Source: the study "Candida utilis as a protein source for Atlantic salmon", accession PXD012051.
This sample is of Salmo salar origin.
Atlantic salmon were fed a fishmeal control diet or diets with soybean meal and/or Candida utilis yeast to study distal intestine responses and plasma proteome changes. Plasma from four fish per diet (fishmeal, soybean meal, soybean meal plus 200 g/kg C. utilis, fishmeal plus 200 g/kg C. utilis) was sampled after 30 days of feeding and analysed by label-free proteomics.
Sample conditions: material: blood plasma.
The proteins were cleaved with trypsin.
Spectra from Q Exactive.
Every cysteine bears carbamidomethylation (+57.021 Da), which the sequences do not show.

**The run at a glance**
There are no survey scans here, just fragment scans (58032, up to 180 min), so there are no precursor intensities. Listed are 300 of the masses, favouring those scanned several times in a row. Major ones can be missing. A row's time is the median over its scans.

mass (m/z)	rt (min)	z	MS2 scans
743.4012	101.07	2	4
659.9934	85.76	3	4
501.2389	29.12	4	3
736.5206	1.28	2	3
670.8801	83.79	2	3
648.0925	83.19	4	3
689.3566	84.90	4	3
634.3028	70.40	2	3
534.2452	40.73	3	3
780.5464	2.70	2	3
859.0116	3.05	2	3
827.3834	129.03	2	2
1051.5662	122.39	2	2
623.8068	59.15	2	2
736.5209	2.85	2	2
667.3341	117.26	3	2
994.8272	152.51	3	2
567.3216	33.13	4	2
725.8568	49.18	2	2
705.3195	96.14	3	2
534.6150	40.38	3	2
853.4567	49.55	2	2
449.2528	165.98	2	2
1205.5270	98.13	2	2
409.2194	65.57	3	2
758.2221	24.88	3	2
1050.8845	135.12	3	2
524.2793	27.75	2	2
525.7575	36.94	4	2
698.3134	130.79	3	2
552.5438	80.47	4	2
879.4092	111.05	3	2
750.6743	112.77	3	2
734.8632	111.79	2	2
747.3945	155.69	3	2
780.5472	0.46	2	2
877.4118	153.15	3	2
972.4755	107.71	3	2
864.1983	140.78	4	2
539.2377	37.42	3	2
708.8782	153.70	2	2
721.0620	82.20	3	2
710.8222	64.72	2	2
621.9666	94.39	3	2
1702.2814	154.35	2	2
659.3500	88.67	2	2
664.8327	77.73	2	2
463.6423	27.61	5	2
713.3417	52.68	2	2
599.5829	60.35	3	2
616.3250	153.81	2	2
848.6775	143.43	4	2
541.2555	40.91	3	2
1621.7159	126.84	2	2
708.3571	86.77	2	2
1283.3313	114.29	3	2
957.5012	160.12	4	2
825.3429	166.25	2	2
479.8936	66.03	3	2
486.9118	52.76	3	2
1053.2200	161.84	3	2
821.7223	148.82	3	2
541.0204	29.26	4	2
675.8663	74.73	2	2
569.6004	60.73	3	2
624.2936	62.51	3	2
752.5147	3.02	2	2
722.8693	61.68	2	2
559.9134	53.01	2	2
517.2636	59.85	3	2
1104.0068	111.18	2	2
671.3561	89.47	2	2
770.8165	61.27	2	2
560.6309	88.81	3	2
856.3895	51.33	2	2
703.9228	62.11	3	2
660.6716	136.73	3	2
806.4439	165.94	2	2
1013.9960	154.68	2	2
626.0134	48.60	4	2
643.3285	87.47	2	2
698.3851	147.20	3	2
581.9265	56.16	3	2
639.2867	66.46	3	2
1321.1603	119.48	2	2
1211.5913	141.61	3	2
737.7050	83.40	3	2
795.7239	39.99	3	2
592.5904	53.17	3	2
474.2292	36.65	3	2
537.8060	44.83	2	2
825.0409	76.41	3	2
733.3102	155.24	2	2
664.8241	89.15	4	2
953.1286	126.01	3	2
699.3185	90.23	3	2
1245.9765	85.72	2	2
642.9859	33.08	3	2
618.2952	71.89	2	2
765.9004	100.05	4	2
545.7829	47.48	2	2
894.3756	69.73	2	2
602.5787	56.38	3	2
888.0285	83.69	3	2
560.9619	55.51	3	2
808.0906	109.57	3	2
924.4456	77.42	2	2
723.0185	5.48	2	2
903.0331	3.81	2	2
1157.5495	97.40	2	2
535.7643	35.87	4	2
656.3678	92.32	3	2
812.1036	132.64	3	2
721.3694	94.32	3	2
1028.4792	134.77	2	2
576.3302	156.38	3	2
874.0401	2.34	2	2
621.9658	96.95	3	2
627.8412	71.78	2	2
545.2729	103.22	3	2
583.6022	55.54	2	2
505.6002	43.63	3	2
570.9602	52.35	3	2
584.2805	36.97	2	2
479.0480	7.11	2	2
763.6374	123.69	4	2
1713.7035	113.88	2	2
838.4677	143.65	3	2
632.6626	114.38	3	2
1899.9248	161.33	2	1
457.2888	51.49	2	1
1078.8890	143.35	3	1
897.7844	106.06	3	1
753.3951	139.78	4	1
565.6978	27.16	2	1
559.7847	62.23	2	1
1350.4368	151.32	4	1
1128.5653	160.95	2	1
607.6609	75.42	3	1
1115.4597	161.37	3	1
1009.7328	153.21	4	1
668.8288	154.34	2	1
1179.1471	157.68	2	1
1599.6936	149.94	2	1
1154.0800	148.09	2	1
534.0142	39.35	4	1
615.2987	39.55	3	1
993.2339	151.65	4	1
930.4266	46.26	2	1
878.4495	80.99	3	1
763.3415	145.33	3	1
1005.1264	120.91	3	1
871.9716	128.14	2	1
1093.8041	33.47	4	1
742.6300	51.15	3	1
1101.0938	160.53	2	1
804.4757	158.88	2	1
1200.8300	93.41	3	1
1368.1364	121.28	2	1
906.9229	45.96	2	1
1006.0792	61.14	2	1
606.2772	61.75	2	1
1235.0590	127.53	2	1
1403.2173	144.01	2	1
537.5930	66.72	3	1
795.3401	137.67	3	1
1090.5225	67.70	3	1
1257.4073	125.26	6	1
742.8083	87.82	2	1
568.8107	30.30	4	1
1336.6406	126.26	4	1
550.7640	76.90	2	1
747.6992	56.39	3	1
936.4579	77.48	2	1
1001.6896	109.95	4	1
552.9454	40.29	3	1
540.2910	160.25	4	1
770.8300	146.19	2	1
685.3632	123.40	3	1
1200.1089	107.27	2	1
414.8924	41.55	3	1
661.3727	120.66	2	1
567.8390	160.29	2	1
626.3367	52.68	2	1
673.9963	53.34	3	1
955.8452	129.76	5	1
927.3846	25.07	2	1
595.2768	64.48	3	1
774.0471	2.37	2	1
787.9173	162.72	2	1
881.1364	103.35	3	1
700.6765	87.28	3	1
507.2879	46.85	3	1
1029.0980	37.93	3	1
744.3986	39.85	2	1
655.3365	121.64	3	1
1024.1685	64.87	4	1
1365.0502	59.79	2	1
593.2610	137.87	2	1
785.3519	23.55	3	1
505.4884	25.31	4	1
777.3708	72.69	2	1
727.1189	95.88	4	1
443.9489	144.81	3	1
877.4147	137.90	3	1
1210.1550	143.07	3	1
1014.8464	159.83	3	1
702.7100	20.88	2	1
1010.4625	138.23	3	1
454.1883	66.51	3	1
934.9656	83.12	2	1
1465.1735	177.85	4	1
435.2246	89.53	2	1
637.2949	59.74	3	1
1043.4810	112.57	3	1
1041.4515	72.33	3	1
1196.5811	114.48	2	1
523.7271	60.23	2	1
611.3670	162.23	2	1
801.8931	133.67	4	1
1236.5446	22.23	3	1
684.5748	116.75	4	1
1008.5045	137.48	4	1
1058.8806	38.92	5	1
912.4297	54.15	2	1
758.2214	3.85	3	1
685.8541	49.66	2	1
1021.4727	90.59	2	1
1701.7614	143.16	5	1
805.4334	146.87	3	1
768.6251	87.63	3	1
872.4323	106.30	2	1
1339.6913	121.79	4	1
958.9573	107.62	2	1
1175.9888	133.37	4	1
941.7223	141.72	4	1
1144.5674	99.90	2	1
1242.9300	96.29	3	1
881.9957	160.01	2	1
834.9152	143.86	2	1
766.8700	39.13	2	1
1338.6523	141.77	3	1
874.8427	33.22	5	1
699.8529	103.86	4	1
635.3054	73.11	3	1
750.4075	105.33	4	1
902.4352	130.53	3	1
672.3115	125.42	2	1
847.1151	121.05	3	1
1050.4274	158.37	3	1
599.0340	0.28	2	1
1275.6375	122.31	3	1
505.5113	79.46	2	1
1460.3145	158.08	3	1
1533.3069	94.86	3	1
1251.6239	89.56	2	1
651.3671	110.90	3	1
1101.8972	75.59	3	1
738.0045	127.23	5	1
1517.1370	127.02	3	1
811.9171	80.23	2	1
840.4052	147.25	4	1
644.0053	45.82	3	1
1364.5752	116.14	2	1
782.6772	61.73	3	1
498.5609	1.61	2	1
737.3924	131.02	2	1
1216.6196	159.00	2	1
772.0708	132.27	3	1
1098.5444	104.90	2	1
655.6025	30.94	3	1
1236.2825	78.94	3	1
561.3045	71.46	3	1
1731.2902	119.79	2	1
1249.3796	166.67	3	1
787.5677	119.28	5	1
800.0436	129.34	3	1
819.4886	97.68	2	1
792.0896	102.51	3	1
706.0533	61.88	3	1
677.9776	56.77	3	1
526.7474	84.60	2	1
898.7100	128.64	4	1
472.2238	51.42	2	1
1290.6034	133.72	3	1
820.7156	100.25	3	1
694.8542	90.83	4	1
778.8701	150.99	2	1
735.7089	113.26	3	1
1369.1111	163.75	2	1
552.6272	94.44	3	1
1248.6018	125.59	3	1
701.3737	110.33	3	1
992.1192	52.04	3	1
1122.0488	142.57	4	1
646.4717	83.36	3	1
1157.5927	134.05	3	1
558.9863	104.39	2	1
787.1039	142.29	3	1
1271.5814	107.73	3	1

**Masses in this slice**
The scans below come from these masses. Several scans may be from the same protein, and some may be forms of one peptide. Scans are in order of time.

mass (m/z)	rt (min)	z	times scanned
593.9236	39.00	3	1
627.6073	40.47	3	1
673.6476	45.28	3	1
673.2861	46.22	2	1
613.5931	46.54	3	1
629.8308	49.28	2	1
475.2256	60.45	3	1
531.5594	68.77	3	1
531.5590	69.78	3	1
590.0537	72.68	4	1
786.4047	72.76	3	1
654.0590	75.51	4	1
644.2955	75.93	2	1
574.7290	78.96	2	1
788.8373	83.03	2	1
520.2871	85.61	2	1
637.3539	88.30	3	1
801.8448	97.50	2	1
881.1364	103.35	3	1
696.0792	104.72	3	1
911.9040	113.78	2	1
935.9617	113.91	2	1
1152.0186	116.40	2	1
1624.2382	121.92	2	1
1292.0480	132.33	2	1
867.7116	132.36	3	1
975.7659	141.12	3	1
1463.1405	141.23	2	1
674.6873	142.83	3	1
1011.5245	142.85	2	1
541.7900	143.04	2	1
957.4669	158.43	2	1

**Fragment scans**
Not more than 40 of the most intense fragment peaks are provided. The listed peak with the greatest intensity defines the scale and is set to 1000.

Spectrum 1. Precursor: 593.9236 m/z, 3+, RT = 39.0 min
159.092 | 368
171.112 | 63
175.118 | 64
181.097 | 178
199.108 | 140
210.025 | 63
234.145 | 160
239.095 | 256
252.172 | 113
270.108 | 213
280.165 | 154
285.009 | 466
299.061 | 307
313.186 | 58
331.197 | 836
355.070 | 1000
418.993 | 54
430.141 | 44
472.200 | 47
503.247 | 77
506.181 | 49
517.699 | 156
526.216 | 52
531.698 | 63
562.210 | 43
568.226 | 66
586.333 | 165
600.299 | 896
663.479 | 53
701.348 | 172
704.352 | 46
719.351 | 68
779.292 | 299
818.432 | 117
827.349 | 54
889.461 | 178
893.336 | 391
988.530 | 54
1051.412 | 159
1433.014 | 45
Putative peptide: YDRDNDNWTPGDPSK (confidence 0.99)
Source protein: Fibrinogen beta chain (LOC106578170, A0A1S3NAJ7)
Peaks accounted for:
m/z 234.145: y2
m/z 331.197: y3
m/z 503.247: y5
m/z 600.299: y6
m/z 701.348: y7
m/z 779.292: b6
m/z 893.336: b7
m/z 313.186: y3-18
m/z 531.698: b8-17^2
m/z 171.112: internal-TP-28
m/z 181.097: internal-TP-18
m/z 199.108: internal-TP
m/z 270.108: internal-PGD
m/z 159.092: imm W

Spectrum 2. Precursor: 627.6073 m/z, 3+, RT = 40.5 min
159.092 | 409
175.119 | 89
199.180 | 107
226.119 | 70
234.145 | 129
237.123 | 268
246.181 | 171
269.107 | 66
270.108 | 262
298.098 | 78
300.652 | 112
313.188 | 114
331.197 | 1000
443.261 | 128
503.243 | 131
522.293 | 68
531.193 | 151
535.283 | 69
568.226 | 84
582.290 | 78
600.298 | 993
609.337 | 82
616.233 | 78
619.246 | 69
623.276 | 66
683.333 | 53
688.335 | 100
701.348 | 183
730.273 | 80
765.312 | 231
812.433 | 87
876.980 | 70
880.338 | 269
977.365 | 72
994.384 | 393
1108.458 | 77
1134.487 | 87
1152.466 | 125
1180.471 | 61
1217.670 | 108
Compared with scan 1, the neutral mass is about 101.05 Da heavier. The peaks in common include that scan's y2, y3, y5, y6 and y7. Shifted by that mass: scan 1's b6 to 880.338 (b7 here), b7 to 994.384 (b8 here).
Putative peptide: TYDRDNDNWTPGDPSK (confidence 0.99)
Source protein: Fibrinogen beta chain (LOC106578170, A0A1S3NAJ7)
Peaks accounted for:
m/z 234.145: y2
m/z 331.197: y3
m/z 503.243: y5
m/z 600.298: y6
m/z 300.652: y6^2
m/z 701.348: y7
m/z 765.312: b6
m/z 880.338: b7
m/z 994.384: b8
m/z 1180.471: b9
m/z 313.188: y3-18
m/z 582.290: y6-18
m/z 683.333: y7-18
m/z 977.365: b8-17
m/z 237.123: a2
m/z 1152.466: a9
m/z 270.108: internal-PGD
m/z 159.092: imm W

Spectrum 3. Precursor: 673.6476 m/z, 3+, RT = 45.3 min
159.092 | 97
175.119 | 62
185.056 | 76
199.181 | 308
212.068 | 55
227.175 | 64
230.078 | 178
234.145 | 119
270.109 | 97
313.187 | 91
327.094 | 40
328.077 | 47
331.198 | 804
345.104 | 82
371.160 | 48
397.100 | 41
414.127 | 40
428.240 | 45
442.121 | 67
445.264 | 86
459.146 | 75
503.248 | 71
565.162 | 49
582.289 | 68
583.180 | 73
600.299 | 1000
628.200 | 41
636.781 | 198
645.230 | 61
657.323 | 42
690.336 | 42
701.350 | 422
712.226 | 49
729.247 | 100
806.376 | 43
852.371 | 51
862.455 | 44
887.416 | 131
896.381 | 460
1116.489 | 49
Putative peptide: LISSTQDCNYQFDNRR via the M+2 peak (confidence 0.85) or other (confidence 0.15)
Source protein: Apolipoprotein B-100 (apoba, A0A1S3SQ44)
Peaks accounted for:
m/z 175.119: y1
m/z 445.264: y3
m/z 636.781: y9^2
m/z 852.371: y13^2
m/z 227.175: b2
m/z 428.240: y3-17
m/z 690.336: y5-17
m/z 199.181: a2

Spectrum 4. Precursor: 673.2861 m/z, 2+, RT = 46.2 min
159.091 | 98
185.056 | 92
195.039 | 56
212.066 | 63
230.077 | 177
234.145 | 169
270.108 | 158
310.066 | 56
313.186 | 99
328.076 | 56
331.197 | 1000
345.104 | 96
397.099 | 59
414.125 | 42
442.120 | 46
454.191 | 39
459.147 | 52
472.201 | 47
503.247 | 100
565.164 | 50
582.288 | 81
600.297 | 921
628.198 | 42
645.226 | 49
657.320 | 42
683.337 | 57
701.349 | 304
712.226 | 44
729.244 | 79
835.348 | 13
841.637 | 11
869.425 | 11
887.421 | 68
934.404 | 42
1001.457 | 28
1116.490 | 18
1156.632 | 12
Against scan 1, the neutral mass is about 434.19 Da lighter. Shared peaks include that scan's y2, y3, y5, y6 and y7. Moved by the same mass: that scan's b6 to 345.104 (b3 here), b7 to 459.147 (b4 here).
Putative peptide: DNDNWTPGDPSK (confidence 0.99)
Source protein: Fibrinogen beta chain (LOC106578170, A0A1S3NAJ7)
Peaks accounted for:
m/z 234.145: y2
m/z 331.197: y3
m/z 503.247: y5
m/z 600.297: y6
m/z 701.349: y7
m/z 887.421: y8
m/z 1001.457: y9
m/z 1116.490: y10
m/z 230.077: b2
m/z 345.104: b3
m/z 459.147: b4
m/z 645.226: b5
m/z 313.186: y3-18
m/z 582.288: y6-18
m/z 683.337: y7-18
m/z 212.066: b2-18
m/z 328.076: b3-17
m/z 442.120: b4-17
m/z 628.198: b5-17
m/z 729.244: b6-17
m/z 270.108: internal-PGD
m/z 454.191: internal-PGDPS
m/z 159.091: imm W

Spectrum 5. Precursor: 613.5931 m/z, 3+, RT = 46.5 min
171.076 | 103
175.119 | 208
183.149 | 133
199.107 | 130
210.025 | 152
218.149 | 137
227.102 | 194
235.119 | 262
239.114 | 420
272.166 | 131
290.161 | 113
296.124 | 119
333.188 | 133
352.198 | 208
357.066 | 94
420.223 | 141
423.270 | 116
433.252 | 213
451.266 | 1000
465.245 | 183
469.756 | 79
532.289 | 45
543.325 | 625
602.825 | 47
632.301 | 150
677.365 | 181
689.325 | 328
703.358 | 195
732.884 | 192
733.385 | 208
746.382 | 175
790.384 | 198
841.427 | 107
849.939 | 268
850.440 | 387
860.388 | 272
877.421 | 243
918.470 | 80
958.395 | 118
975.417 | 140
Putative peptide: GSENADEQMSSCPLSAR (confidence 0.90)
Source protein: Apolipoprotein B-100 (apoba, A0A1S3SQ44)
Peaks accounted for:
m/z 175.119: y1
m/z 333.188: y3
m/z 543.325: y5
m/z 272.166: y5^2
m/z 703.358: y6
m/z 790.384: y7
m/z 877.421: y8
m/z 860.388: y8-17

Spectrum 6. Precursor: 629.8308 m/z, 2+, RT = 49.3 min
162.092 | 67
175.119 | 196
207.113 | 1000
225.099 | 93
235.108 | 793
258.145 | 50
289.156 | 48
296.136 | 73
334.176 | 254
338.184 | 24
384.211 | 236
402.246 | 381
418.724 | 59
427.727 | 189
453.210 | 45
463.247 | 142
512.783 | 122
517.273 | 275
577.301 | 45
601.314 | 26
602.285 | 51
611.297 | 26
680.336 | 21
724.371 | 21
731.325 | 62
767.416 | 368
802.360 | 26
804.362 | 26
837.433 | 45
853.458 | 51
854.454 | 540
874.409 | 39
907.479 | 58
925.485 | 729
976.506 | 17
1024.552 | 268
Putative peptide: SFVASHLDNIR (confidence 0.99)
Source protein: Apolipoprotein B-100 (apoba, A0A1S3SQ44)
Peaks accounted for:
m/z 175.119: y1
m/z 402.246: y3
m/z 517.273: y4
m/z 767.416: y6
m/z 384.211: y6^2
m/z 854.454: y7
m/z 427.727: y7^2
m/z 925.485: y8
m/z 463.247: y8^2
m/z 1024.552: y9
m/z 512.783: y9^2
m/z 235.108: b2
m/z 334.176: b3
m/z 418.724: y7-18^2
m/z 907.479: y8-18
m/z 611.297: b6-18
m/z 724.371: b7-18
m/z 207.113: a2
m/z 225.099: internal-SH
m/z 258.145: internal-VAS
m/z 296.136: internal-ASH
m/z 338.184: internal-SHL
m/z 453.210: internal-SHLD

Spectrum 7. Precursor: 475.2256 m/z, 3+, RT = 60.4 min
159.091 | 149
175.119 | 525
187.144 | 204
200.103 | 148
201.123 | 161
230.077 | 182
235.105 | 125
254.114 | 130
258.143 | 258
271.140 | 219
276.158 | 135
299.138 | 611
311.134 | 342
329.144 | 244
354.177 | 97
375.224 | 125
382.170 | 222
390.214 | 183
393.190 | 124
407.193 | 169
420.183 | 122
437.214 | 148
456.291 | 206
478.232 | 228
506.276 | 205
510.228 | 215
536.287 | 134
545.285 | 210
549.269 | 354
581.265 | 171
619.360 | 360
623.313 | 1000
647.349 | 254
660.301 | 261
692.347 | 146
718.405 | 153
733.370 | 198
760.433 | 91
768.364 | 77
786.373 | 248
Putative peptide: QAAGAEAFQAAMEK via the M+1 peak (confidence 0.85) or other (confidence 0.15)
Source protein: Apolipoprotein B-100 (apoba, A0A1S3SQ44)
Peaks accounted for:
m/z 276.158: y2
m/z 407.193: y3
m/z 478.232: y4
m/z 549.269: y5
m/z 200.103: b2
m/z 271.140: b3
m/z 258.143: y2-18
m/z 660.301: y6-17
m/z 254.114: b3-17
m/z 311.134: b4-17
m/z 382.170: b5-17
m/z 510.228: b6-18
m/z 581.265: b7-18
m/z 329.144: internal-AGAE

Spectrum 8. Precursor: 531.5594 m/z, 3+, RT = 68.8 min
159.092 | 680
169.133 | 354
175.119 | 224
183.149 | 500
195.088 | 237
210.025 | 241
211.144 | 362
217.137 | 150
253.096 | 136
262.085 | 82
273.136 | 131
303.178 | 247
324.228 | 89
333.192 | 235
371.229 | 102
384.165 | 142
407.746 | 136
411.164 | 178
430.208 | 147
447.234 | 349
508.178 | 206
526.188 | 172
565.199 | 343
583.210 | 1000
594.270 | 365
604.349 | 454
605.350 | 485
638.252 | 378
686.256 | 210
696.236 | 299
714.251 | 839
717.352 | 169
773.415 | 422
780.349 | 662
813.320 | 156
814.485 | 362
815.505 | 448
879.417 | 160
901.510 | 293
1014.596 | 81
Putative peptide: HGTDDGMVWM[+15.9949]NWK (confidence 0.99)
Source protein: Fibrinogen beta chain (LOC106578170, A0A1S3NAJ7)
Peaks accounted for:
m/z 333.192: y2
m/z 447.234: y3
m/z 594.270: y4
m/z 780.349: y5
m/z 879.417: y6
m/z 195.088: b2
m/z 411.164: b4
m/z 526.188: b5
m/z 583.210: b6
m/z 714.251: b7
m/z 813.320: b8
m/z 430.208: y3-17
m/z 508.178: b5-18
m/z 565.199: b6-18
m/z 696.236: b7-18
m/z 686.256: a7
m/z 262.085: internal-M[+15.9949]N
m/z 159.092: imm W
Likely co-fragmented peptide: KLEPLIKEIVEQR (3+), giving y1 175.119, y2 303.178, b3 371.229, y6 773.415, y7 901.510, y8 1014.596

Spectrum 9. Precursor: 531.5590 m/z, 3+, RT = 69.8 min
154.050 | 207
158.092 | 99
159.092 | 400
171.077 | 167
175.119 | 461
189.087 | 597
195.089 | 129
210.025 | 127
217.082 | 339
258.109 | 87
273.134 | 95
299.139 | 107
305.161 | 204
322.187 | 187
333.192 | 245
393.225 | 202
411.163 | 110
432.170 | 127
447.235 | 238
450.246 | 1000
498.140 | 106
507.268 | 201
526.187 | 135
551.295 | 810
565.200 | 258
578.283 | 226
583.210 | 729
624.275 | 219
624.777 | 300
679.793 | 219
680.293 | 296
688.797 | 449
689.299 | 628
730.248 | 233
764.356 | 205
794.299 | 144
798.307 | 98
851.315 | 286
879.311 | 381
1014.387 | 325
Same precursor as scan 8. A modification may sit on another residue here, which would move the fragments between the two sites. Recurring here: that scan's b2, b4, b5, b6, y2 and y3.
Putative peptide: HGTDDGM[+15.9949]VWMNWK (confidence 0.99)
Source protein: Fibrinogen beta chain (LOC106578170, A0A1S3NAJ7)
Peaks accounted for:
m/z 333.192: y2
m/z 447.235: y3
m/z 578.283: y4
m/z 764.356: y5
m/z 195.089: b2
m/z 411.163: b4
m/z 526.187: b5
m/z 583.210: b6
m/z 730.248: b7
m/z 565.200: b6-18
m/z 432.170: internal-WMN
m/z 159.092: imm W

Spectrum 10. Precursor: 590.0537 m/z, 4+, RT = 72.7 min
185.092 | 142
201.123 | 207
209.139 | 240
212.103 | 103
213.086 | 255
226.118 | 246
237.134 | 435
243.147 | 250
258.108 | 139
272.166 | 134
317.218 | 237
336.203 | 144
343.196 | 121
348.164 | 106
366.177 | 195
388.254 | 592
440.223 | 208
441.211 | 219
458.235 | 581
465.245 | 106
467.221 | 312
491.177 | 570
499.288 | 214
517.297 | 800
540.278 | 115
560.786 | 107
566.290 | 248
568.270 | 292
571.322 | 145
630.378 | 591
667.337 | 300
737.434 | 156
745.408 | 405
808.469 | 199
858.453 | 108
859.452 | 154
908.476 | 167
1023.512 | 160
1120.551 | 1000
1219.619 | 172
Putative peptide: NKNTLTTEVHVPDYDIEAGIK (confidence 0.99)
Source protein: Apolipoprotein B-100 (apoba, A0A1S3SQ44)
Peaks accounted for:
m/z 317.218: y3
m/z 388.254: y4
m/z 517.297: y5
m/z 630.378: y6
m/z 745.408: y7
m/z 908.476: y8
m/z 1120.551: y10
m/z 560.786: y10^2
m/z 1219.619: y11
m/z 243.147: b2
m/z 458.235: b4
m/z 571.322: b5
m/z 499.288: y5-18
m/z 226.118: b2-17
m/z 440.223: b4-18
m/z 441.211: b4-17
m/z 185.092: internal-PD-28
m/z 209.139: internal-VH-28
m/z 213.086: internal-PD
m/z 237.134: internal-VH
m/z 258.108: internal-EAG
m/z 336.203: internal-VHV
m/z 348.164: internal-EVH-18
m/z 366.177: internal-EVH
m/z 465.245: internal-EVHV
m/z 467.221: internal-TEVH
m/z 491.177: internal-PDYD

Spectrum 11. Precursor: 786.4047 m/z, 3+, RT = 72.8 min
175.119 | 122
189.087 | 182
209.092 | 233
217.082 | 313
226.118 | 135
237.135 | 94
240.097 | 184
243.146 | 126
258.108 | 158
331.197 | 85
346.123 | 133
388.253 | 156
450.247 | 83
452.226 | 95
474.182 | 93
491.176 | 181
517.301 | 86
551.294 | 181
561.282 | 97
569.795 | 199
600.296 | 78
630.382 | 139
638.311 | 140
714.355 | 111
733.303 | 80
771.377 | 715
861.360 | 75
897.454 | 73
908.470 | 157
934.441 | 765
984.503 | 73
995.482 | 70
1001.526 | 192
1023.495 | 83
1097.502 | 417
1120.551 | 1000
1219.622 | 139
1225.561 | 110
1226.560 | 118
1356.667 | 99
The same neutral mass as scan 10, at another charge and at about the same time. Recurring here: scan 10's b2, y4, y5, y6, y8, y10 and y11.
Putative peptide: NKNTLTTEVHVPDYDIEAGIK (confidence 0.90)
Source protein: Apolipoprotein B-100 (apoba, A0A1S3SQ44)
Peaks accounted for:
m/z 388.253: y4
m/z 517.301: y5
m/z 630.382: y6
m/z 908.470: y8
m/z 1023.495: y9
m/z 1120.551: y10
m/z 1219.622: y11
m/z 1356.667: y12
m/z 243.146: b2
m/z 1001.526: b9
m/z 569.795: b10^2
m/z 226.118: b2-17
m/z 984.503: b9-17
m/z 561.282: b10-17^2
m/z 240.097: internal-EAG-18
m/z 258.108: internal-EAG
m/z 491.176: internal-PDYD
m/z 733.303: internal-PDYDIE
Likely co-fragmented peptide: SEEQYYGYTGAFR (2+), giving y1 175.119, b2 217.082, b3 346.123, y4 450.247, b4 474.182, y5 551.294, y6 714.355, y7 771.377, y8 934.441, y9 1097.502, y10 1225.561

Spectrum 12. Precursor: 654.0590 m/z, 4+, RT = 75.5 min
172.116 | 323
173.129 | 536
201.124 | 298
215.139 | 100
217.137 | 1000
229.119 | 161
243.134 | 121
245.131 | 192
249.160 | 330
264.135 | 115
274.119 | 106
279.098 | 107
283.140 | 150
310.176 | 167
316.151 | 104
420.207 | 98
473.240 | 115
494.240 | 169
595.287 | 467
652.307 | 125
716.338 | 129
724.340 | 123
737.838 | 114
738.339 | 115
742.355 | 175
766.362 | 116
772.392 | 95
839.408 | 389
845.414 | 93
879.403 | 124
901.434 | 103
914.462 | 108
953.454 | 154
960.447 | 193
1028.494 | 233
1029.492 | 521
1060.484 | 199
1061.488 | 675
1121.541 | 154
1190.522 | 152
Putative peptide: QYIEEALQDHQHPANPFTTMSR (confidence 0.90)
Source protein: Apolipoprotein B-100 (apoba, A0A1S3SQ44)
Peaks accounted for:
m/z 494.240: y4
m/z 595.287: y5
m/z 742.355: y6
m/z 839.408: y7
m/z 420.207: y7^2
m/z 953.454: y8
m/z 1121.541: y10
m/z 724.340: y6-18
m/z 274.119: b2-18
m/z 737.838: b12-18^2
m/z 879.403: b15-17^2
m/z 264.135: a2
m/z 283.140: internal-PAN
m/z 738.339: b12-18^2 13C

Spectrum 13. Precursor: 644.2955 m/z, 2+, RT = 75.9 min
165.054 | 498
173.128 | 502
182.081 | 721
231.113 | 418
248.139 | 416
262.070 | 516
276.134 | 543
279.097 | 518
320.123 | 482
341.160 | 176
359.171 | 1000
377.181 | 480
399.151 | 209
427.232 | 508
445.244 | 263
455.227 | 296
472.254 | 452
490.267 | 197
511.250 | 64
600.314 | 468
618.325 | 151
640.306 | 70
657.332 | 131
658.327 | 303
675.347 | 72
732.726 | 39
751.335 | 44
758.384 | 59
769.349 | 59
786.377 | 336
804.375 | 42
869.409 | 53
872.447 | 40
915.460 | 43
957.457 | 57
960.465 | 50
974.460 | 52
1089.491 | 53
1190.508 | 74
Putative peptide: QFTIQGETSNY (confidence 0.99)
Source protein: Fibrinogen beta chain (LOC106578170, A0A1S3NAJ7)
Peaks accounted for:
m/z 182.081: y1
m/z 276.134: b2
m/z 377.181: b3
m/z 490.267: b4
m/z 618.325: b5
m/z 675.347: b6
m/z 279.097: y2-17
m/z 359.171: b3-18
m/z 472.254: b4-18
m/z 600.314: b5-18
m/z 657.332: b6-18
m/z 658.327: b6-17
m/z 786.377: b7-18
m/z 974.460: b9-18
m/z 1089.491: b10-17
m/z 248.139: a2

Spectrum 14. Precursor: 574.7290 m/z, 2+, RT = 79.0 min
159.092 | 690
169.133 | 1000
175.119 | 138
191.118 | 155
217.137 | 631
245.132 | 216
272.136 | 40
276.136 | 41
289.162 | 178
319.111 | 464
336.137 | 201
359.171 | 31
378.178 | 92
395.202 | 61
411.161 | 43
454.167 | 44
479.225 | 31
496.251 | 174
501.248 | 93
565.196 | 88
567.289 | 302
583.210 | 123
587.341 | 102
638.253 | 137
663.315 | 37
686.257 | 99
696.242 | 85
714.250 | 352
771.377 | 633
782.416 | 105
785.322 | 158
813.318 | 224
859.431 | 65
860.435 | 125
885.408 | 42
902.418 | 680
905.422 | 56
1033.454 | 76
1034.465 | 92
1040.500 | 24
Relative to scan 8, this peptide measures about 444.21 Da lighter. The peaks in common include scan 8's b4, b6, b7 and b8. Shifted by that mass: that scan's y5 to 336.137 (y2 here).
Putative peptide: HGTDDGMVWM (confidence 0.85) or other (confidence 0.15)
Source protein: Fibrinogen beta chain (LOC106578170, A0A1S3NAJ7)
Peaks accounted for:
m/z 336.137: y2
m/z 411.161: b4
m/z 583.210: b6
m/z 714.250: b7
m/z 813.318: b8
m/z 565.196: b6-18
m/z 696.242: b7-18
m/z 686.257: a7
m/z 785.322: a8
m/z 159.092: imm W

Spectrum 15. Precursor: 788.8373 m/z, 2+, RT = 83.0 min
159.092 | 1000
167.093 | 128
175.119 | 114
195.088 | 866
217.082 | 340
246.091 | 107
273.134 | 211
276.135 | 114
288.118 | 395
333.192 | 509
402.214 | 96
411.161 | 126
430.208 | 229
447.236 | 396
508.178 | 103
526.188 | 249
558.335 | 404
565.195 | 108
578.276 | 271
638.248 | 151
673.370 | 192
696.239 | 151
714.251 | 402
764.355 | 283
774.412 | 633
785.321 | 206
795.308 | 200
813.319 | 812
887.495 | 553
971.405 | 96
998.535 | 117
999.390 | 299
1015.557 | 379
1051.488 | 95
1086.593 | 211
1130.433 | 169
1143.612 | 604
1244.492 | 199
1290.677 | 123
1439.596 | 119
Against scan 9, the neutral mass is about 16.00 Da lighter. The peaks in common include scan 9's b2, b4, b5, y2, y3, y4 and y5. Moved by the same mass: that scan's b7 to 714.251.
Putative peptide: HGTDDGMVWMNWK (confidence 0.99)
Source protein: Fibrinogen beta chain (LOC106578170, A0A1S3NAJ7)
Peaks accounted for:
m/z 333.192: y2
m/z 447.236: y3
m/z 578.276: y4
m/z 764.355: y5
m/z 1051.488: y8
m/z 1439.596: y12
m/z 195.088: b2
m/z 411.161: b4
m/z 526.188: b5
m/z 714.251: b7
m/z 813.319: b8
m/z 999.390: b9
m/z 1130.433: b10
m/z 1244.492: b11
m/z 430.208: y3-17
m/z 508.178: b5-18
m/z 565.195: b6-18
m/z 696.239: b7-18
m/z 795.308: b8-18
m/z 167.093: a2
m/z 785.321: a8
m/z 971.405: a9
m/z 217.082: internal-TD
m/z 246.091: internal-MN
m/z 159.092: imm W

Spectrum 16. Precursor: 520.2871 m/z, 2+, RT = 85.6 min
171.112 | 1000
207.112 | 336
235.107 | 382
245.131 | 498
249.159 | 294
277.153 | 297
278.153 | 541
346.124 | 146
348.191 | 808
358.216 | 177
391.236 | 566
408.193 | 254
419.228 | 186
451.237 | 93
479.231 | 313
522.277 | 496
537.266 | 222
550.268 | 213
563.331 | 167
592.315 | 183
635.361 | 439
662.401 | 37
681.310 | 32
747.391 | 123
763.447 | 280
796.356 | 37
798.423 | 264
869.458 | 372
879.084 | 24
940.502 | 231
Putative peptide: VAAYLMLMK (confidence 0.99)
Source protein: Apolipoprotein B-100 (apoba, A0A1S3SQ44)
Peaks accounted for:
m/z 278.153: y2
m/z 391.236: y3
m/z 522.277: y4
m/z 635.361: y5
m/z 798.423: y6
m/z 869.458: y7
m/z 940.502: y8
m/z 171.112: b2
m/z 207.112: internal-AY-28
m/z 235.107: internal-AY
m/z 245.131: internal-LM
m/z 249.159: internal-YL-28
m/z 277.153: internal-YL
m/z 348.191: internal-AYL
m/z 358.216: internal-LML
m/z 408.193: internal-YLM
m/z 419.228: internal-AAYL
m/z 479.231: internal-AYLM

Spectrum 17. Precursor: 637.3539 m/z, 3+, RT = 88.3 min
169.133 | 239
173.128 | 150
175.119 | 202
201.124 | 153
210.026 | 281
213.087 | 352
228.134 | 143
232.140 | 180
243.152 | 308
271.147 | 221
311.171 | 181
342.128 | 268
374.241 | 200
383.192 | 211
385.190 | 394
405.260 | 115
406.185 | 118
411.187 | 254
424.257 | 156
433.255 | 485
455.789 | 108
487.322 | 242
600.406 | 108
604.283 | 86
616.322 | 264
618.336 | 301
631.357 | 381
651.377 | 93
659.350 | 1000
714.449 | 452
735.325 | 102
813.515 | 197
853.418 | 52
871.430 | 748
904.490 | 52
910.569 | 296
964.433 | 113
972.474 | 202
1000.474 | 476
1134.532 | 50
Putative peptide: RLYPEPDEPVNILNIK (confidence 0.99)
Source protein: Apolipoprotein B-100 (apoba, A0A1S3SQ44)
Peaks accounted for:
m/z 374.241: y3
m/z 487.322: y4
m/z 600.406: y5
m/z 714.449: y6
m/z 813.515: y7
m/z 910.569: y8
m/z 455.789: y8^2
m/z 433.255: b3
m/z 659.350: b5
m/z 871.430: b7
m/z 1000.474: b8
m/z 853.418: b7-18
m/z 405.260: a3
m/z 631.357: a5
m/z 972.474: a8
m/z 213.087: internal-PD
m/z 228.134: internal-NI
m/z 311.171: internal-PVN
m/z 342.128: internal-EPD
m/z 424.257: internal-PVNI
m/z 651.377: internal-PVNILN

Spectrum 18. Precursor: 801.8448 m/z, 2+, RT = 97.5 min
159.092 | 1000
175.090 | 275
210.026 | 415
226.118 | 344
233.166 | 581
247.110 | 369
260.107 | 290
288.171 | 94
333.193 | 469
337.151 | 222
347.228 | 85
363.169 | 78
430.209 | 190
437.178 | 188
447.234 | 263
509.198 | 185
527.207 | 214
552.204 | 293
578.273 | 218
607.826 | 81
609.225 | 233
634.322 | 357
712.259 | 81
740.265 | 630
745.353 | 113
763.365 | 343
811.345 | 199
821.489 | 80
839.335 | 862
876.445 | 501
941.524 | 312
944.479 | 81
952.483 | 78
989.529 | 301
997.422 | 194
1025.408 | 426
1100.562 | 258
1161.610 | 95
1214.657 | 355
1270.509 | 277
Against scan 15, this peptide measures about 26.01 Da heavier. The peaks in common include that scan's y2, y3 and y4. Shifted by that mass: that scan's b4 to 437.178, b5 to 552.204, b7 to 740.265, b8 to 839.335, b9 to 1025.408.
Putative peptide: [+26.0157]-HGTDDGMVWMNWK (confidence 0.80) or other (confidence 0.20)
Source protein: Fibrinogen beta chain (LOC106578170, A0A1S3NAJ7), if the peptide is right
Peaks accounted for:
m/z 333.193: y2
m/z 447.234: y3
m/z 578.273: y4
m/z 437.178: b4
m/z 552.204: b5
m/z 609.225: b6
m/z 740.265: b7
m/z 839.335: b8
m/z 1025.408: b9
m/z 1270.509: b11
m/z 430.209: y3-17
m/z 997.422: a9
m/z 159.092: imm W

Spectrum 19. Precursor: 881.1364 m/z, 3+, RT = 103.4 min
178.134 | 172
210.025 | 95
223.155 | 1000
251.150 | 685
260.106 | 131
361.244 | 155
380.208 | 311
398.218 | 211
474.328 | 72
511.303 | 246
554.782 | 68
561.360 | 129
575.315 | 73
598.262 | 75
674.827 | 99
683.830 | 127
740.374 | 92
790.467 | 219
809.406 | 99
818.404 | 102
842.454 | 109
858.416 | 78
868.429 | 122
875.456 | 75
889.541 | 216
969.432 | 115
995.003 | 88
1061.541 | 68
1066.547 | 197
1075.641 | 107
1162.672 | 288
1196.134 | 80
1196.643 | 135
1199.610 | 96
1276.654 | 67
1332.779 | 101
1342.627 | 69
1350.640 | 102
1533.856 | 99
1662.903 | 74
Putative peptide: HIFLPFSHENSGISSVVTQSLTLK (confidence 0.99)
Source protein: Apolipoprotein B-100 (apoba, A0A1S3SQ44)
Peaks accounted for:
m/z 361.244: y3
m/z 474.328: y4
m/z 561.360: y5
m/z 790.467: y7
m/z 889.541: y8
m/z 1075.641: y10
m/z 1162.672: y11
m/z 1332.779: y13
m/z 1533.856: y15
m/z 1662.903: y16
m/z 1196.134: y22^2
m/z 251.150: b2
m/z 398.218: b3
m/z 511.303: b4
m/z 842.454: b7
m/z 554.782: b9^2
m/z 683.830: b12^2
m/z 740.374: b13^2
m/z 380.208: b3-18
m/z 674.827: b12-18^2
m/z 818.404: b15-18^2
m/z 868.429: b16-17^2
m/z 223.155: a2
m/z 875.456: precursor-17^3
m/z 598.262: internal-PFSHE
m/z 1196.643: y22^2 13C

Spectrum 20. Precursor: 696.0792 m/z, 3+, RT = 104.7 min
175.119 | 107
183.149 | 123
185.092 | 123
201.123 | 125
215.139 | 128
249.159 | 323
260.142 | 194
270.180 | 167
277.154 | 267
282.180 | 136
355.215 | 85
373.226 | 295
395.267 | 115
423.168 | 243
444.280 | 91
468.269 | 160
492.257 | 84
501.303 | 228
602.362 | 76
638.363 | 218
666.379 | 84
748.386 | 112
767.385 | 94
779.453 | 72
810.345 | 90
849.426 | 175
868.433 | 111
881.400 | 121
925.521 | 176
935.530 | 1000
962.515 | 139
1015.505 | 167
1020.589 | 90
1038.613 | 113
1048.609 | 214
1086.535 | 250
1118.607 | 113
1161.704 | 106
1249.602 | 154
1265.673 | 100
Putative peptide: MKLPSSPLALLPSLHGPLSK (confidence 0.90)
Source protein: Apolipoprotein B-100 (apoba, A0A1S3SQ44)
Peaks accounted for:
m/z 444.280: y4
m/z 501.303: y5
m/z 638.363: y6
m/z 935.530: y9
m/z 468.269: y9^2
m/z 1048.609: y10
m/z 1161.704: y11
m/z 260.142: b2
m/z 373.226: b3
m/z 925.521: b9
m/z 1038.613: b10
m/z 355.215: b3-18
m/z 1020.589: b10-18
m/z 185.092: internal-PS
m/z 201.123: internal-SL
m/z 282.180: internal-PLA
m/z 395.267: internal-PLAL
m/z 492.257: internal-PSLHG

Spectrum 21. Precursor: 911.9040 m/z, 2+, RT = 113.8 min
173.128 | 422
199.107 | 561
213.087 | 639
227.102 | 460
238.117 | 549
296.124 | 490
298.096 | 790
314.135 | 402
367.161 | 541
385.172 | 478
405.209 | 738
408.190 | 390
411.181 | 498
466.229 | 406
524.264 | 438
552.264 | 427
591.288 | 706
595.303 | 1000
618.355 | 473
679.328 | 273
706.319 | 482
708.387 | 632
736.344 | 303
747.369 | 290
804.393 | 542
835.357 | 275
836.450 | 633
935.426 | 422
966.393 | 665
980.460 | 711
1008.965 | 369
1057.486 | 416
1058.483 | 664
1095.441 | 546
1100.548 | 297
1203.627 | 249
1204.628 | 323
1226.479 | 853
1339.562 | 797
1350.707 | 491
Putative peptide: GPTEVLMEMEDWSGNK (confidence 0.99)
Source protein: Fibrinogen beta chain (LOC106578170, A0A1S3NAJ7)
Peaks accounted for:
m/z 405.209: y4
m/z 591.288: y5
m/z 706.319: y6
m/z 835.357: y7
m/z 966.393: y8
m/z 1095.441: y9
m/z 1226.479: y10
m/z 1339.562: y11
m/z 385.172: b4
m/z 238.117: b3-18
m/z 367.161: b4-18
m/z 466.229: b5-18

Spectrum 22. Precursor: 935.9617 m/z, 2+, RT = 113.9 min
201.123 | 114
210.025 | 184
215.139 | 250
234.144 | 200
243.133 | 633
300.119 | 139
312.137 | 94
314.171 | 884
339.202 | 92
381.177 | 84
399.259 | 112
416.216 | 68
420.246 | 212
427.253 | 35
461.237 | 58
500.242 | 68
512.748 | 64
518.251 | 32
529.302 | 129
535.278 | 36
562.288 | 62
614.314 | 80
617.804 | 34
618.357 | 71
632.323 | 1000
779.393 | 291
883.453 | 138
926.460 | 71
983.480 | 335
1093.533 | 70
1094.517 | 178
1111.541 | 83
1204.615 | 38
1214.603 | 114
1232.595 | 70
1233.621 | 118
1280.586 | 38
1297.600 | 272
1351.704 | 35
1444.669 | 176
Putative peptide: LEALFGEQGFFPDSVSK (confidence 0.99)
Source protein: Apolipoprotein B-100 (apoba, A0A1S3SQ44)
Peaks accounted for:
m/z 234.144: y2
m/z 420.246: y4
m/z 632.323: y6
m/z 779.393: y7
m/z 926.460: y8
m/z 983.480: y9
m/z 1111.541: y10
m/z 1297.600: y12
m/z 1444.669: y13
m/z 243.133: b2
m/z 314.171: b3
m/z 427.253: b4
m/z 614.314: y6-18
m/z 1093.533: y10-18
m/z 1094.517: y10-17
m/z 1280.586: y12-17
m/z 215.139: a2
m/z 399.259: a4
m/z 300.119: internal-PDS
m/z 461.237: internal-EALF

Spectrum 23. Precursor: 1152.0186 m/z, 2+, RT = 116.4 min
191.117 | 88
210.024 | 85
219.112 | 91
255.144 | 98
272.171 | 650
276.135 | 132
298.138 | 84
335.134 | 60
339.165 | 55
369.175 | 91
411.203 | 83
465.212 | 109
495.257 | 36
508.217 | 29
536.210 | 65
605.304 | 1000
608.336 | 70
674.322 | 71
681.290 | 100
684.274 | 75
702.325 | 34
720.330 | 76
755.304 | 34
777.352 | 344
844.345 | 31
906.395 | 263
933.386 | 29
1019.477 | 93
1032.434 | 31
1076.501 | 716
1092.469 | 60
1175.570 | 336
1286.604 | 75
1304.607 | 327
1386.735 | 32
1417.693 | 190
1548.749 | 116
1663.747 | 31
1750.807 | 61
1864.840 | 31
Putative peptide: AFGYNSDMLEVGIEGN[+0.9840]GFEPR (confidence 0.99)
Source protein: Apolipoprotein B-100 (apoba, A0A1S3SQ44)
Peaks accounted for:
m/z 272.171: y2
m/z 605.304: y5
m/z 720.330: y6
m/z 777.352: y7
m/z 906.395: y8
m/z 1019.477: y9
m/z 1076.501: y10
m/z 1175.570: y11
m/z 1304.607: y12
m/z 1417.693: y13
m/z 1548.749: y14
m/z 1663.747: y15
m/z 1750.807: y16
m/z 1864.840: y17
m/z 219.112: b2
m/z 276.135: b3
m/z 755.304: b7
m/z 255.144: y2-17
m/z 702.325: y6-18
m/z 1286.604: y12-18
m/z 536.210: b5-17
m/z 191.117: a2
m/z 335.134: internal-GYN

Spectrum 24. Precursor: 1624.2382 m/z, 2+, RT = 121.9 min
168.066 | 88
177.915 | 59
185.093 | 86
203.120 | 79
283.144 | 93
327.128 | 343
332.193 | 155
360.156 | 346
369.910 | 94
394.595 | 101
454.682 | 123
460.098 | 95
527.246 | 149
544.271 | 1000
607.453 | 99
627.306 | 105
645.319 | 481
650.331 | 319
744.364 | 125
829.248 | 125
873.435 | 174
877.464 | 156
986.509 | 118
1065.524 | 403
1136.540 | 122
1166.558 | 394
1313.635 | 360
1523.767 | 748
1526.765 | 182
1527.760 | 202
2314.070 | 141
Putative peptide: MVPSIGEGMTDSTECQPLFTGMNICTTLR via the M+1 peak (confidence 0.60) or other (confidence 0.40)
Source protein: Apolipoprotein B-100 (apoba, A0A1S3SQ44), if the peptide is right
Peaks accounted for:
m/z 650.331: y5
m/z 877.464: y7
m/z 1065.524: y9
m/z 1166.558: y10
m/z 1313.635: y11
m/z 1523.767: y13
m/z 203.120: a2

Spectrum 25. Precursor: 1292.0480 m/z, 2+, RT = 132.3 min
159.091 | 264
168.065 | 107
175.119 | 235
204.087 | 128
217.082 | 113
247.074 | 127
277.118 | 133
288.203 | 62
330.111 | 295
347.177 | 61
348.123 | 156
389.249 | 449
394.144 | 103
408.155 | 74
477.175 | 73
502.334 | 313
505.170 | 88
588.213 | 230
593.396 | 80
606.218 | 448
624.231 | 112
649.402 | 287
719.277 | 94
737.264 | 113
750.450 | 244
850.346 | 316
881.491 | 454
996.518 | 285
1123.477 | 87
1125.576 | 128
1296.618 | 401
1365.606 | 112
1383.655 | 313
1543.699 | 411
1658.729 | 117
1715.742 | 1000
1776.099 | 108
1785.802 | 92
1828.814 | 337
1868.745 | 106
Putative peptide: EFMDTMLGDCSGNEDMTFLTLR (confidence 0.99)
Source protein: Apolipoprotein B-100 (apoba, A0A1S3SQ44)
Peaks accounted for:
m/z 175.119: y1
m/z 288.203: y2
m/z 389.249: y3
m/z 502.334: y4
m/z 649.402: y5
m/z 750.450: y6
m/z 881.491: y7
m/z 996.518: y8
m/z 1296.618: y11
m/z 1383.655: y12
m/z 1543.699: y13
m/z 1658.729: y14
m/z 1715.742: y15
m/z 1828.814: y16
m/z 277.118: b2
m/z 408.155: b3
m/z 624.231: b5
m/z 505.170: b4-18
m/z 606.218: b5-18
m/z 737.264: b6-18
m/z 850.346: b7-18
m/z 217.082: internal-DT
m/z 247.074: internal-MD
m/z 330.111: internal-MDT-18
m/z 348.123: internal-MDT
m/z 394.144: internal-FMD

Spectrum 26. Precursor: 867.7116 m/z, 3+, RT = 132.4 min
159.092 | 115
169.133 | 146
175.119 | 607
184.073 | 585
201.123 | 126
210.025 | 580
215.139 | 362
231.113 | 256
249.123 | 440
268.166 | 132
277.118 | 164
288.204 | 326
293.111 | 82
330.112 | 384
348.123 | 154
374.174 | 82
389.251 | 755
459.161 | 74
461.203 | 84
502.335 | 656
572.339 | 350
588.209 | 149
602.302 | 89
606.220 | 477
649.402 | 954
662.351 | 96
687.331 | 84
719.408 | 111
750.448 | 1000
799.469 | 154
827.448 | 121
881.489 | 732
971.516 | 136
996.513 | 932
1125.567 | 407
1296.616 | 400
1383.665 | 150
Putative peptide: EFMDTM[+15.9949]LGDCSGNEDMTFLTLR via the M+2 peak (confidence 0.80) or EFM[+15.9949]DTMLGDCSGNEDMTFLTLR via the M+2 peak (confidence 0.10)
Source protein: Apolipoprotein B-100 (apoba, A0A1S3SQ44)
Peaks accounted for, assuming the first:
m/z 175.119: y1
m/z 288.204: y2
m/z 389.251: y3
m/z 502.335: y4
m/z 649.402: y5
m/z 750.448: y6
m/z 881.489: y7
m/z 996.513: y8
m/z 1125.567: y9
m/z 1296.616: y11
m/z 1383.665: y12
m/z 277.118: b2
m/z 606.220: b5-18
m/z 249.123: a2
m/z 215.139: internal-LT
m/z 330.112: internal-MDT-18
m/z 348.123: internal-MDT

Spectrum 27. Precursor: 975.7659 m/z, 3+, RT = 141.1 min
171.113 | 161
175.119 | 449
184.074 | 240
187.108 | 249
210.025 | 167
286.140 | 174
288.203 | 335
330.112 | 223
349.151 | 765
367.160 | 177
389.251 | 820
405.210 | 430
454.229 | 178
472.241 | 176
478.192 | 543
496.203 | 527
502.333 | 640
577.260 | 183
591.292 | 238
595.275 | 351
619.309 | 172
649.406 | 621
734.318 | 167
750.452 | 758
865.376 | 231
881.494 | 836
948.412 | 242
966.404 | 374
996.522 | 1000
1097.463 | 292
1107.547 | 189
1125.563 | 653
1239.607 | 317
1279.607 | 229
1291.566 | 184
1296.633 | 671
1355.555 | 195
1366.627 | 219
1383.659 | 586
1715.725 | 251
Relative to scan 25, the neutral mass is about 342.19 Da heavier. Recurring here: that scan's y4, y5, y6, y7, y8, y11, y12 and y15. Shifted by that mass: scan 25's b2 to 619.309 (b5 here).
Putative peptide: DVKEFMDTMLGDCSGNEDMTFLTLR (confidence 0.99)
Source protein: Apolipoprotein B-100 (apoba, A0A1S3SQ44)
Peaks accounted for:
m/z 175.119: y1
m/z 288.203: y2
m/z 389.251: y3
m/z 502.333: y4
m/z 649.406: y5
m/z 750.452: y6
m/z 881.494: y7
m/z 996.522: y8
m/z 1125.563: y9
m/z 1239.607: y10
m/z 1296.633: y11
m/z 1383.659: y12
m/z 1715.725: y15
m/z 472.241: b4
m/z 619.309: b5
m/z 865.376: b7
m/z 1097.463: b9
m/z 1107.547: y9-18
m/z 1279.607: y11-17
m/z 1366.627: y12-17
m/z 454.229: b4-18
m/z 948.412: b8-18
m/z 187.108: a2
m/z 171.113: internal-LG
m/z 286.140: internal-LGD

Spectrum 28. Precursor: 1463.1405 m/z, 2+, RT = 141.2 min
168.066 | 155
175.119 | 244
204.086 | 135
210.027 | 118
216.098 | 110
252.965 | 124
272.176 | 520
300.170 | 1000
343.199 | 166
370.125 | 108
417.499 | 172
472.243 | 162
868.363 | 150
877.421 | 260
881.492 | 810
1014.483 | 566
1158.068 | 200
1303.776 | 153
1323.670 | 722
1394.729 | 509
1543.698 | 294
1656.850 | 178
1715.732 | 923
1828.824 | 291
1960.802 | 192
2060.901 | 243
The same neutral mass as scan 27, at another charge and at about the same time. Shared peaks include that scan's b4, y1, y7 and y15.
Putative peptide: DVKEFMDTMLGDCSGNEDMTFLTLR (confidence 0.90)
Source protein: Apolipoprotein B-100 (apoba, A0A1S3SQ44)
Peaks accounted for:
m/z 175.119: y1
m/z 881.492: y7
m/z 1543.698: y13
m/z 1715.732: y15
m/z 1828.824: y16
m/z 2060.901: y18
m/z 343.199: b3
m/z 472.243: b4

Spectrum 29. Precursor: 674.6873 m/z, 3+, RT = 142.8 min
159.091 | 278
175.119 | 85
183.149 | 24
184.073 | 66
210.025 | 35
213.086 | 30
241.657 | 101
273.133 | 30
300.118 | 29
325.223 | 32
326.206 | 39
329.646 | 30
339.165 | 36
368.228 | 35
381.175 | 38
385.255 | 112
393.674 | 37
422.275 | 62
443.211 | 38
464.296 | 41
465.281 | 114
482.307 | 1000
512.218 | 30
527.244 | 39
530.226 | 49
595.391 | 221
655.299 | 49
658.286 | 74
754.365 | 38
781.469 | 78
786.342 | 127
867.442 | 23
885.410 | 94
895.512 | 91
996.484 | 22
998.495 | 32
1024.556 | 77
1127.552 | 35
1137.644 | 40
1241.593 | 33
Putative peptide: MPDSVQQVLENWIPPLR (confidence 0.98)
Source protein: Apolipoprotein B-100 (apoba, A0A1S3SQ44)
Peaks accounted for:
m/z 175.119: y1
m/z 385.255: y3
m/z 482.307: y4
m/z 241.657: y4^2
m/z 595.391: y5
m/z 781.469: y6
m/z 895.512: y7
m/z 1024.556: y8
m/z 1137.644: y9
m/z 530.226: b5
m/z 658.286: b6
m/z 786.342: b7
m/z 885.410: b8
m/z 998.495: b9
m/z 368.228: y3-17
m/z 464.296: y4-18
m/z 465.281: y4-17
m/z 512.218: b5-18
m/z 213.086: internal-PD
m/z 300.118: internal-PDS
m/z 527.244: internal-PDSVQ
m/z 655.299: internal-PDSVQQ
m/z 159.091: imm W

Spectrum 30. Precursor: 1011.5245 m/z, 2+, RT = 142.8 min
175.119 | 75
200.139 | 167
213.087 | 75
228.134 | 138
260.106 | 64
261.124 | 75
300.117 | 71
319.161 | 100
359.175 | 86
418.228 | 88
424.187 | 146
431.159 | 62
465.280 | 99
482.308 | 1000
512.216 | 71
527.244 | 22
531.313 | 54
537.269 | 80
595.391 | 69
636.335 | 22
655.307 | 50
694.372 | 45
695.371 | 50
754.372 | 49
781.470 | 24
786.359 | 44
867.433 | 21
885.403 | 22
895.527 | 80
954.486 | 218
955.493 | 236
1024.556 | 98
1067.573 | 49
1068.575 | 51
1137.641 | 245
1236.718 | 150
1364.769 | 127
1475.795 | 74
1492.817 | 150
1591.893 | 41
The same neutral mass as scan 29, at another charge and at about the same time. The peaks in common include scan 29's y1, y4, y5, y6, y8 and y9.
Putative peptide: MPDSVQQVLENWIPPLR (confidence 0.99)
Source protein: Apolipoprotein B-100 (apoba, A0A1S3SQ44)
Peaks accounted for:
m/z 175.119: y1
m/z 482.308: y4
m/z 595.391: y5
m/z 781.470: y6
m/z 1024.556: y8
m/z 1137.641: y9
m/z 1236.718: y10
m/z 1364.769: y11
m/z 1492.817: y12
m/z 1591.893: y13
m/z 431.159: b4
m/z 465.280: y4-17
m/z 1475.795: y12-17
m/z 512.216: b5-18
m/z 200.139: internal-VQ-28
m/z 213.087: internal-PD
m/z 228.134: internal-VQ
m/z 300.117: internal-PDS
m/z 527.244: internal-PDSVQ
m/z 655.307: internal-PDSVQQ

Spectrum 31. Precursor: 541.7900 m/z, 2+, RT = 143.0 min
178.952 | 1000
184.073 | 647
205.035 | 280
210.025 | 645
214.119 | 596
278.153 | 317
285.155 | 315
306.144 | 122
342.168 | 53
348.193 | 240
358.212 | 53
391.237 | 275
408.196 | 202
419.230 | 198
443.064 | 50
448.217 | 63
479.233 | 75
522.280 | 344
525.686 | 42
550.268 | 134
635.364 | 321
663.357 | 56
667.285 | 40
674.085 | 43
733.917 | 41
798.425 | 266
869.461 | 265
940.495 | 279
Against scan 16, this peptide measures about 43.01 Da heavier. Shared peaks include that scan's y2, y3, y4, y5, y6, y7 and y8. Shifted by that mass: that scan's b2 to 214.119.
Putative peptide: [+43.0058]-VAAYLMLMK (confidence 0.85) or other (confidence 0.15)
Source protein: Apolipoprotein B-100 (apoba, A0A1S3SQ44)
Peaks accounted for:
m/z 278.153: y2
m/z 391.237: y3
m/z 522.280: y4
m/z 635.364: y5
m/z 798.425: y6
m/z 869.461: y7
m/z 940.495: y8
m/z 214.119: b2
m/z 285.155: b3
m/z 448.217: b4
m/z 306.144: internal-AAY
m/z 348.193: internal-AYL
m/z 358.212: internal-LML
m/z 408.196: internal-YLM
m/z 419.230: internal-AAYL
m/z 479.233: internal-AYLM

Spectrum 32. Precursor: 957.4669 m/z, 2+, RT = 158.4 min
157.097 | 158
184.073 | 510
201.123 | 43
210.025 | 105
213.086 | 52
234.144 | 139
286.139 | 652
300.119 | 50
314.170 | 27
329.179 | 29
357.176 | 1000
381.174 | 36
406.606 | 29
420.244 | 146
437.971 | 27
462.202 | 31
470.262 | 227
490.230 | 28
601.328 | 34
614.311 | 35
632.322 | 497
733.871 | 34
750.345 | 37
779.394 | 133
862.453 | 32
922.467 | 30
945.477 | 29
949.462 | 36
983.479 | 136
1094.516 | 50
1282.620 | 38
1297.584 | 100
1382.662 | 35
Relative to scan 22, this peptide measures about 43.01 Da heavier. The peaks in common include scan 22's y2, y4, y6, y7, y9 and y12. Moved by the same mass: that scan's b2 to 286.139, b3 to 357.176, b4 to 470.262.
Putative peptide: [+43.0058]-LEALFGEQGFFPDSVSK (confidence 0.90)
Source protein: Apolipoprotein B-100 (apoba, A0A1S3SQ44)
Peaks accounted for:
m/z 234.144: y2
m/z 420.244: y4
m/z 632.322: y6
m/z 779.394: y7
m/z 983.479: y9
m/z 1297.584: y12
m/z 157.097: b1
m/z 286.139: b2
m/z 357.176: b3
m/z 470.262: b4
m/z 1282.620: b11
m/z 614.311: y6-18
m/z 1094.516: y10-17
m/z 329.179: a3
m/z 213.086: internal-PD
m/z 300.119: internal-PDS
m/z 314.170: internal-EAL

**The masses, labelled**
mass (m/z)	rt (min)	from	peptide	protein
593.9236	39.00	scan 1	YDRDNDNWTPGDPSK	Fibrinogen beta chain (A0A1S3NAJ7)
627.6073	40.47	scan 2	TYDRDNDNWTPGDPSK	Fibrinogen beta chain (A0A1S3NAJ7)
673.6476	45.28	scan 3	LISSTQDCNYQFDNRR via the M+2 peak	apoba
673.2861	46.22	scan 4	DNDNWTPGDPSK	Fibrinogen beta chain (A0A1S3NAJ7)
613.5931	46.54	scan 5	GSENADEQMSSCPLSAR	apoba
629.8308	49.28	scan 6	SFVASHLDNIR	apoba
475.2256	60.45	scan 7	QAAGAEAFQAAMEK via the M+1 peak	apoba
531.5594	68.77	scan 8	HGTDDGMVWM[+15.9949]NWK	Fibrinogen beta chain (A0A1S3NAJ7)
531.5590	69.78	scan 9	HGTDDGM[+15.9949]VWMNWK	Fibrinogen beta chain (A0A1S3NAJ7)
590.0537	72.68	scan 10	NKNTLTTEVHVPDYDIEAGIK	apoba
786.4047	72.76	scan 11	NKNTLTTEVHVPDYDIEAGIK	apoba
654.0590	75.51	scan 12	QYIEEALQDHQHPANPFTTMSR	apoba
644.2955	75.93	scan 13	QFTIQGETSNY	Fibrinogen beta chain (A0A1S3NAJ7)
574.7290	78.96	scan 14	HGTDDGMVWM	Fibrinogen beta chain (A0A1S3NAJ7)
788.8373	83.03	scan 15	HGTDDGMVWMNWK	Fibrinogen beta chain (A0A1S3NAJ7)
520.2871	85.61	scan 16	VAAYLMLMK	apoba
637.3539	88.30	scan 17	RLYPEPDEPVNILNIK	apoba
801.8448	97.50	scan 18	[+26.0157]-HGTDDGMVWMNWK (uncertain)	Fibrinogen beta chain (A0A1S3NAJ7), if the peptide is right
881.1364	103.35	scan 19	HIFLPFSHENSGISSVVTQSLTLK	apoba
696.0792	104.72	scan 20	MKLPSSPLALLPSLHGPLSK	apoba
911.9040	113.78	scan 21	GPTEVLMEMEDWSGNK	Fibrinogen beta chain (A0A1S3NAJ7)
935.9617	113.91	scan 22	LEALFGEQGFFPDSVSK	apoba
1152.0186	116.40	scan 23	AFGYNSDMLEVGIEGN[+0.9840]GFEPR	apoba
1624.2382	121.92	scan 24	MVPSIGEGMTDSTECQPLFTGMNICTTLR via the M+1 peak (uncertain)	apoba, if the peptide is right
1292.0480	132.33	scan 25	EFMDTMLGDCSGNEDMTFLTLR	apoba
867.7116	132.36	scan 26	EFMDTM[+15.9949]LGDCSGNEDMTFLTLR via the M+2 peak (site uncertain)	apoba
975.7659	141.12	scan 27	DVKEFMDTMLGDCSGNEDMTFLTLR	apoba
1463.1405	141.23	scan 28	DVKEFMDTMLGDCSGNEDMTFLTLR	apoba
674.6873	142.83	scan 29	MPDSVQQVLENWIPPLR	apoba
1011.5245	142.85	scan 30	MPDSVQQVLENWIPPLR	apoba
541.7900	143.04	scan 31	[+43.0058]-VAAYLMLMK	apoba
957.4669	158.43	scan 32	[+43.0058]-LEALFGEQGFFPDSVSK	apoba

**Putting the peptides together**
- Scans 1, 2, 4, 8, 9, 13, 14, 15 and 21: 7 peptides of Fibrinogen beta chain (LOC106578170, A0A1S3NAJ7). These scans cover residues 331-346, 353-363, 402-417 and 454-466 of its 486 residues. Scan 18 may belong here too.
- Scans 3, 5, 6, 7, 10, 11, 12, 16, 17, 19, 20, 22, 23, 25, 26, 27, 28, 29, 30, 31 and 32: 15 peptides of Apolipoprotein B-100 (apoba, A0A1S3SQ44). These scans cover residues 21-37, 107-120, 134-149, 206-241, 253-276, 451-475, 546-554, 578-588, 600-621, 656-693, 702-718 and 1038-1058 of its 4369 residues. Scan 24 may belong here too.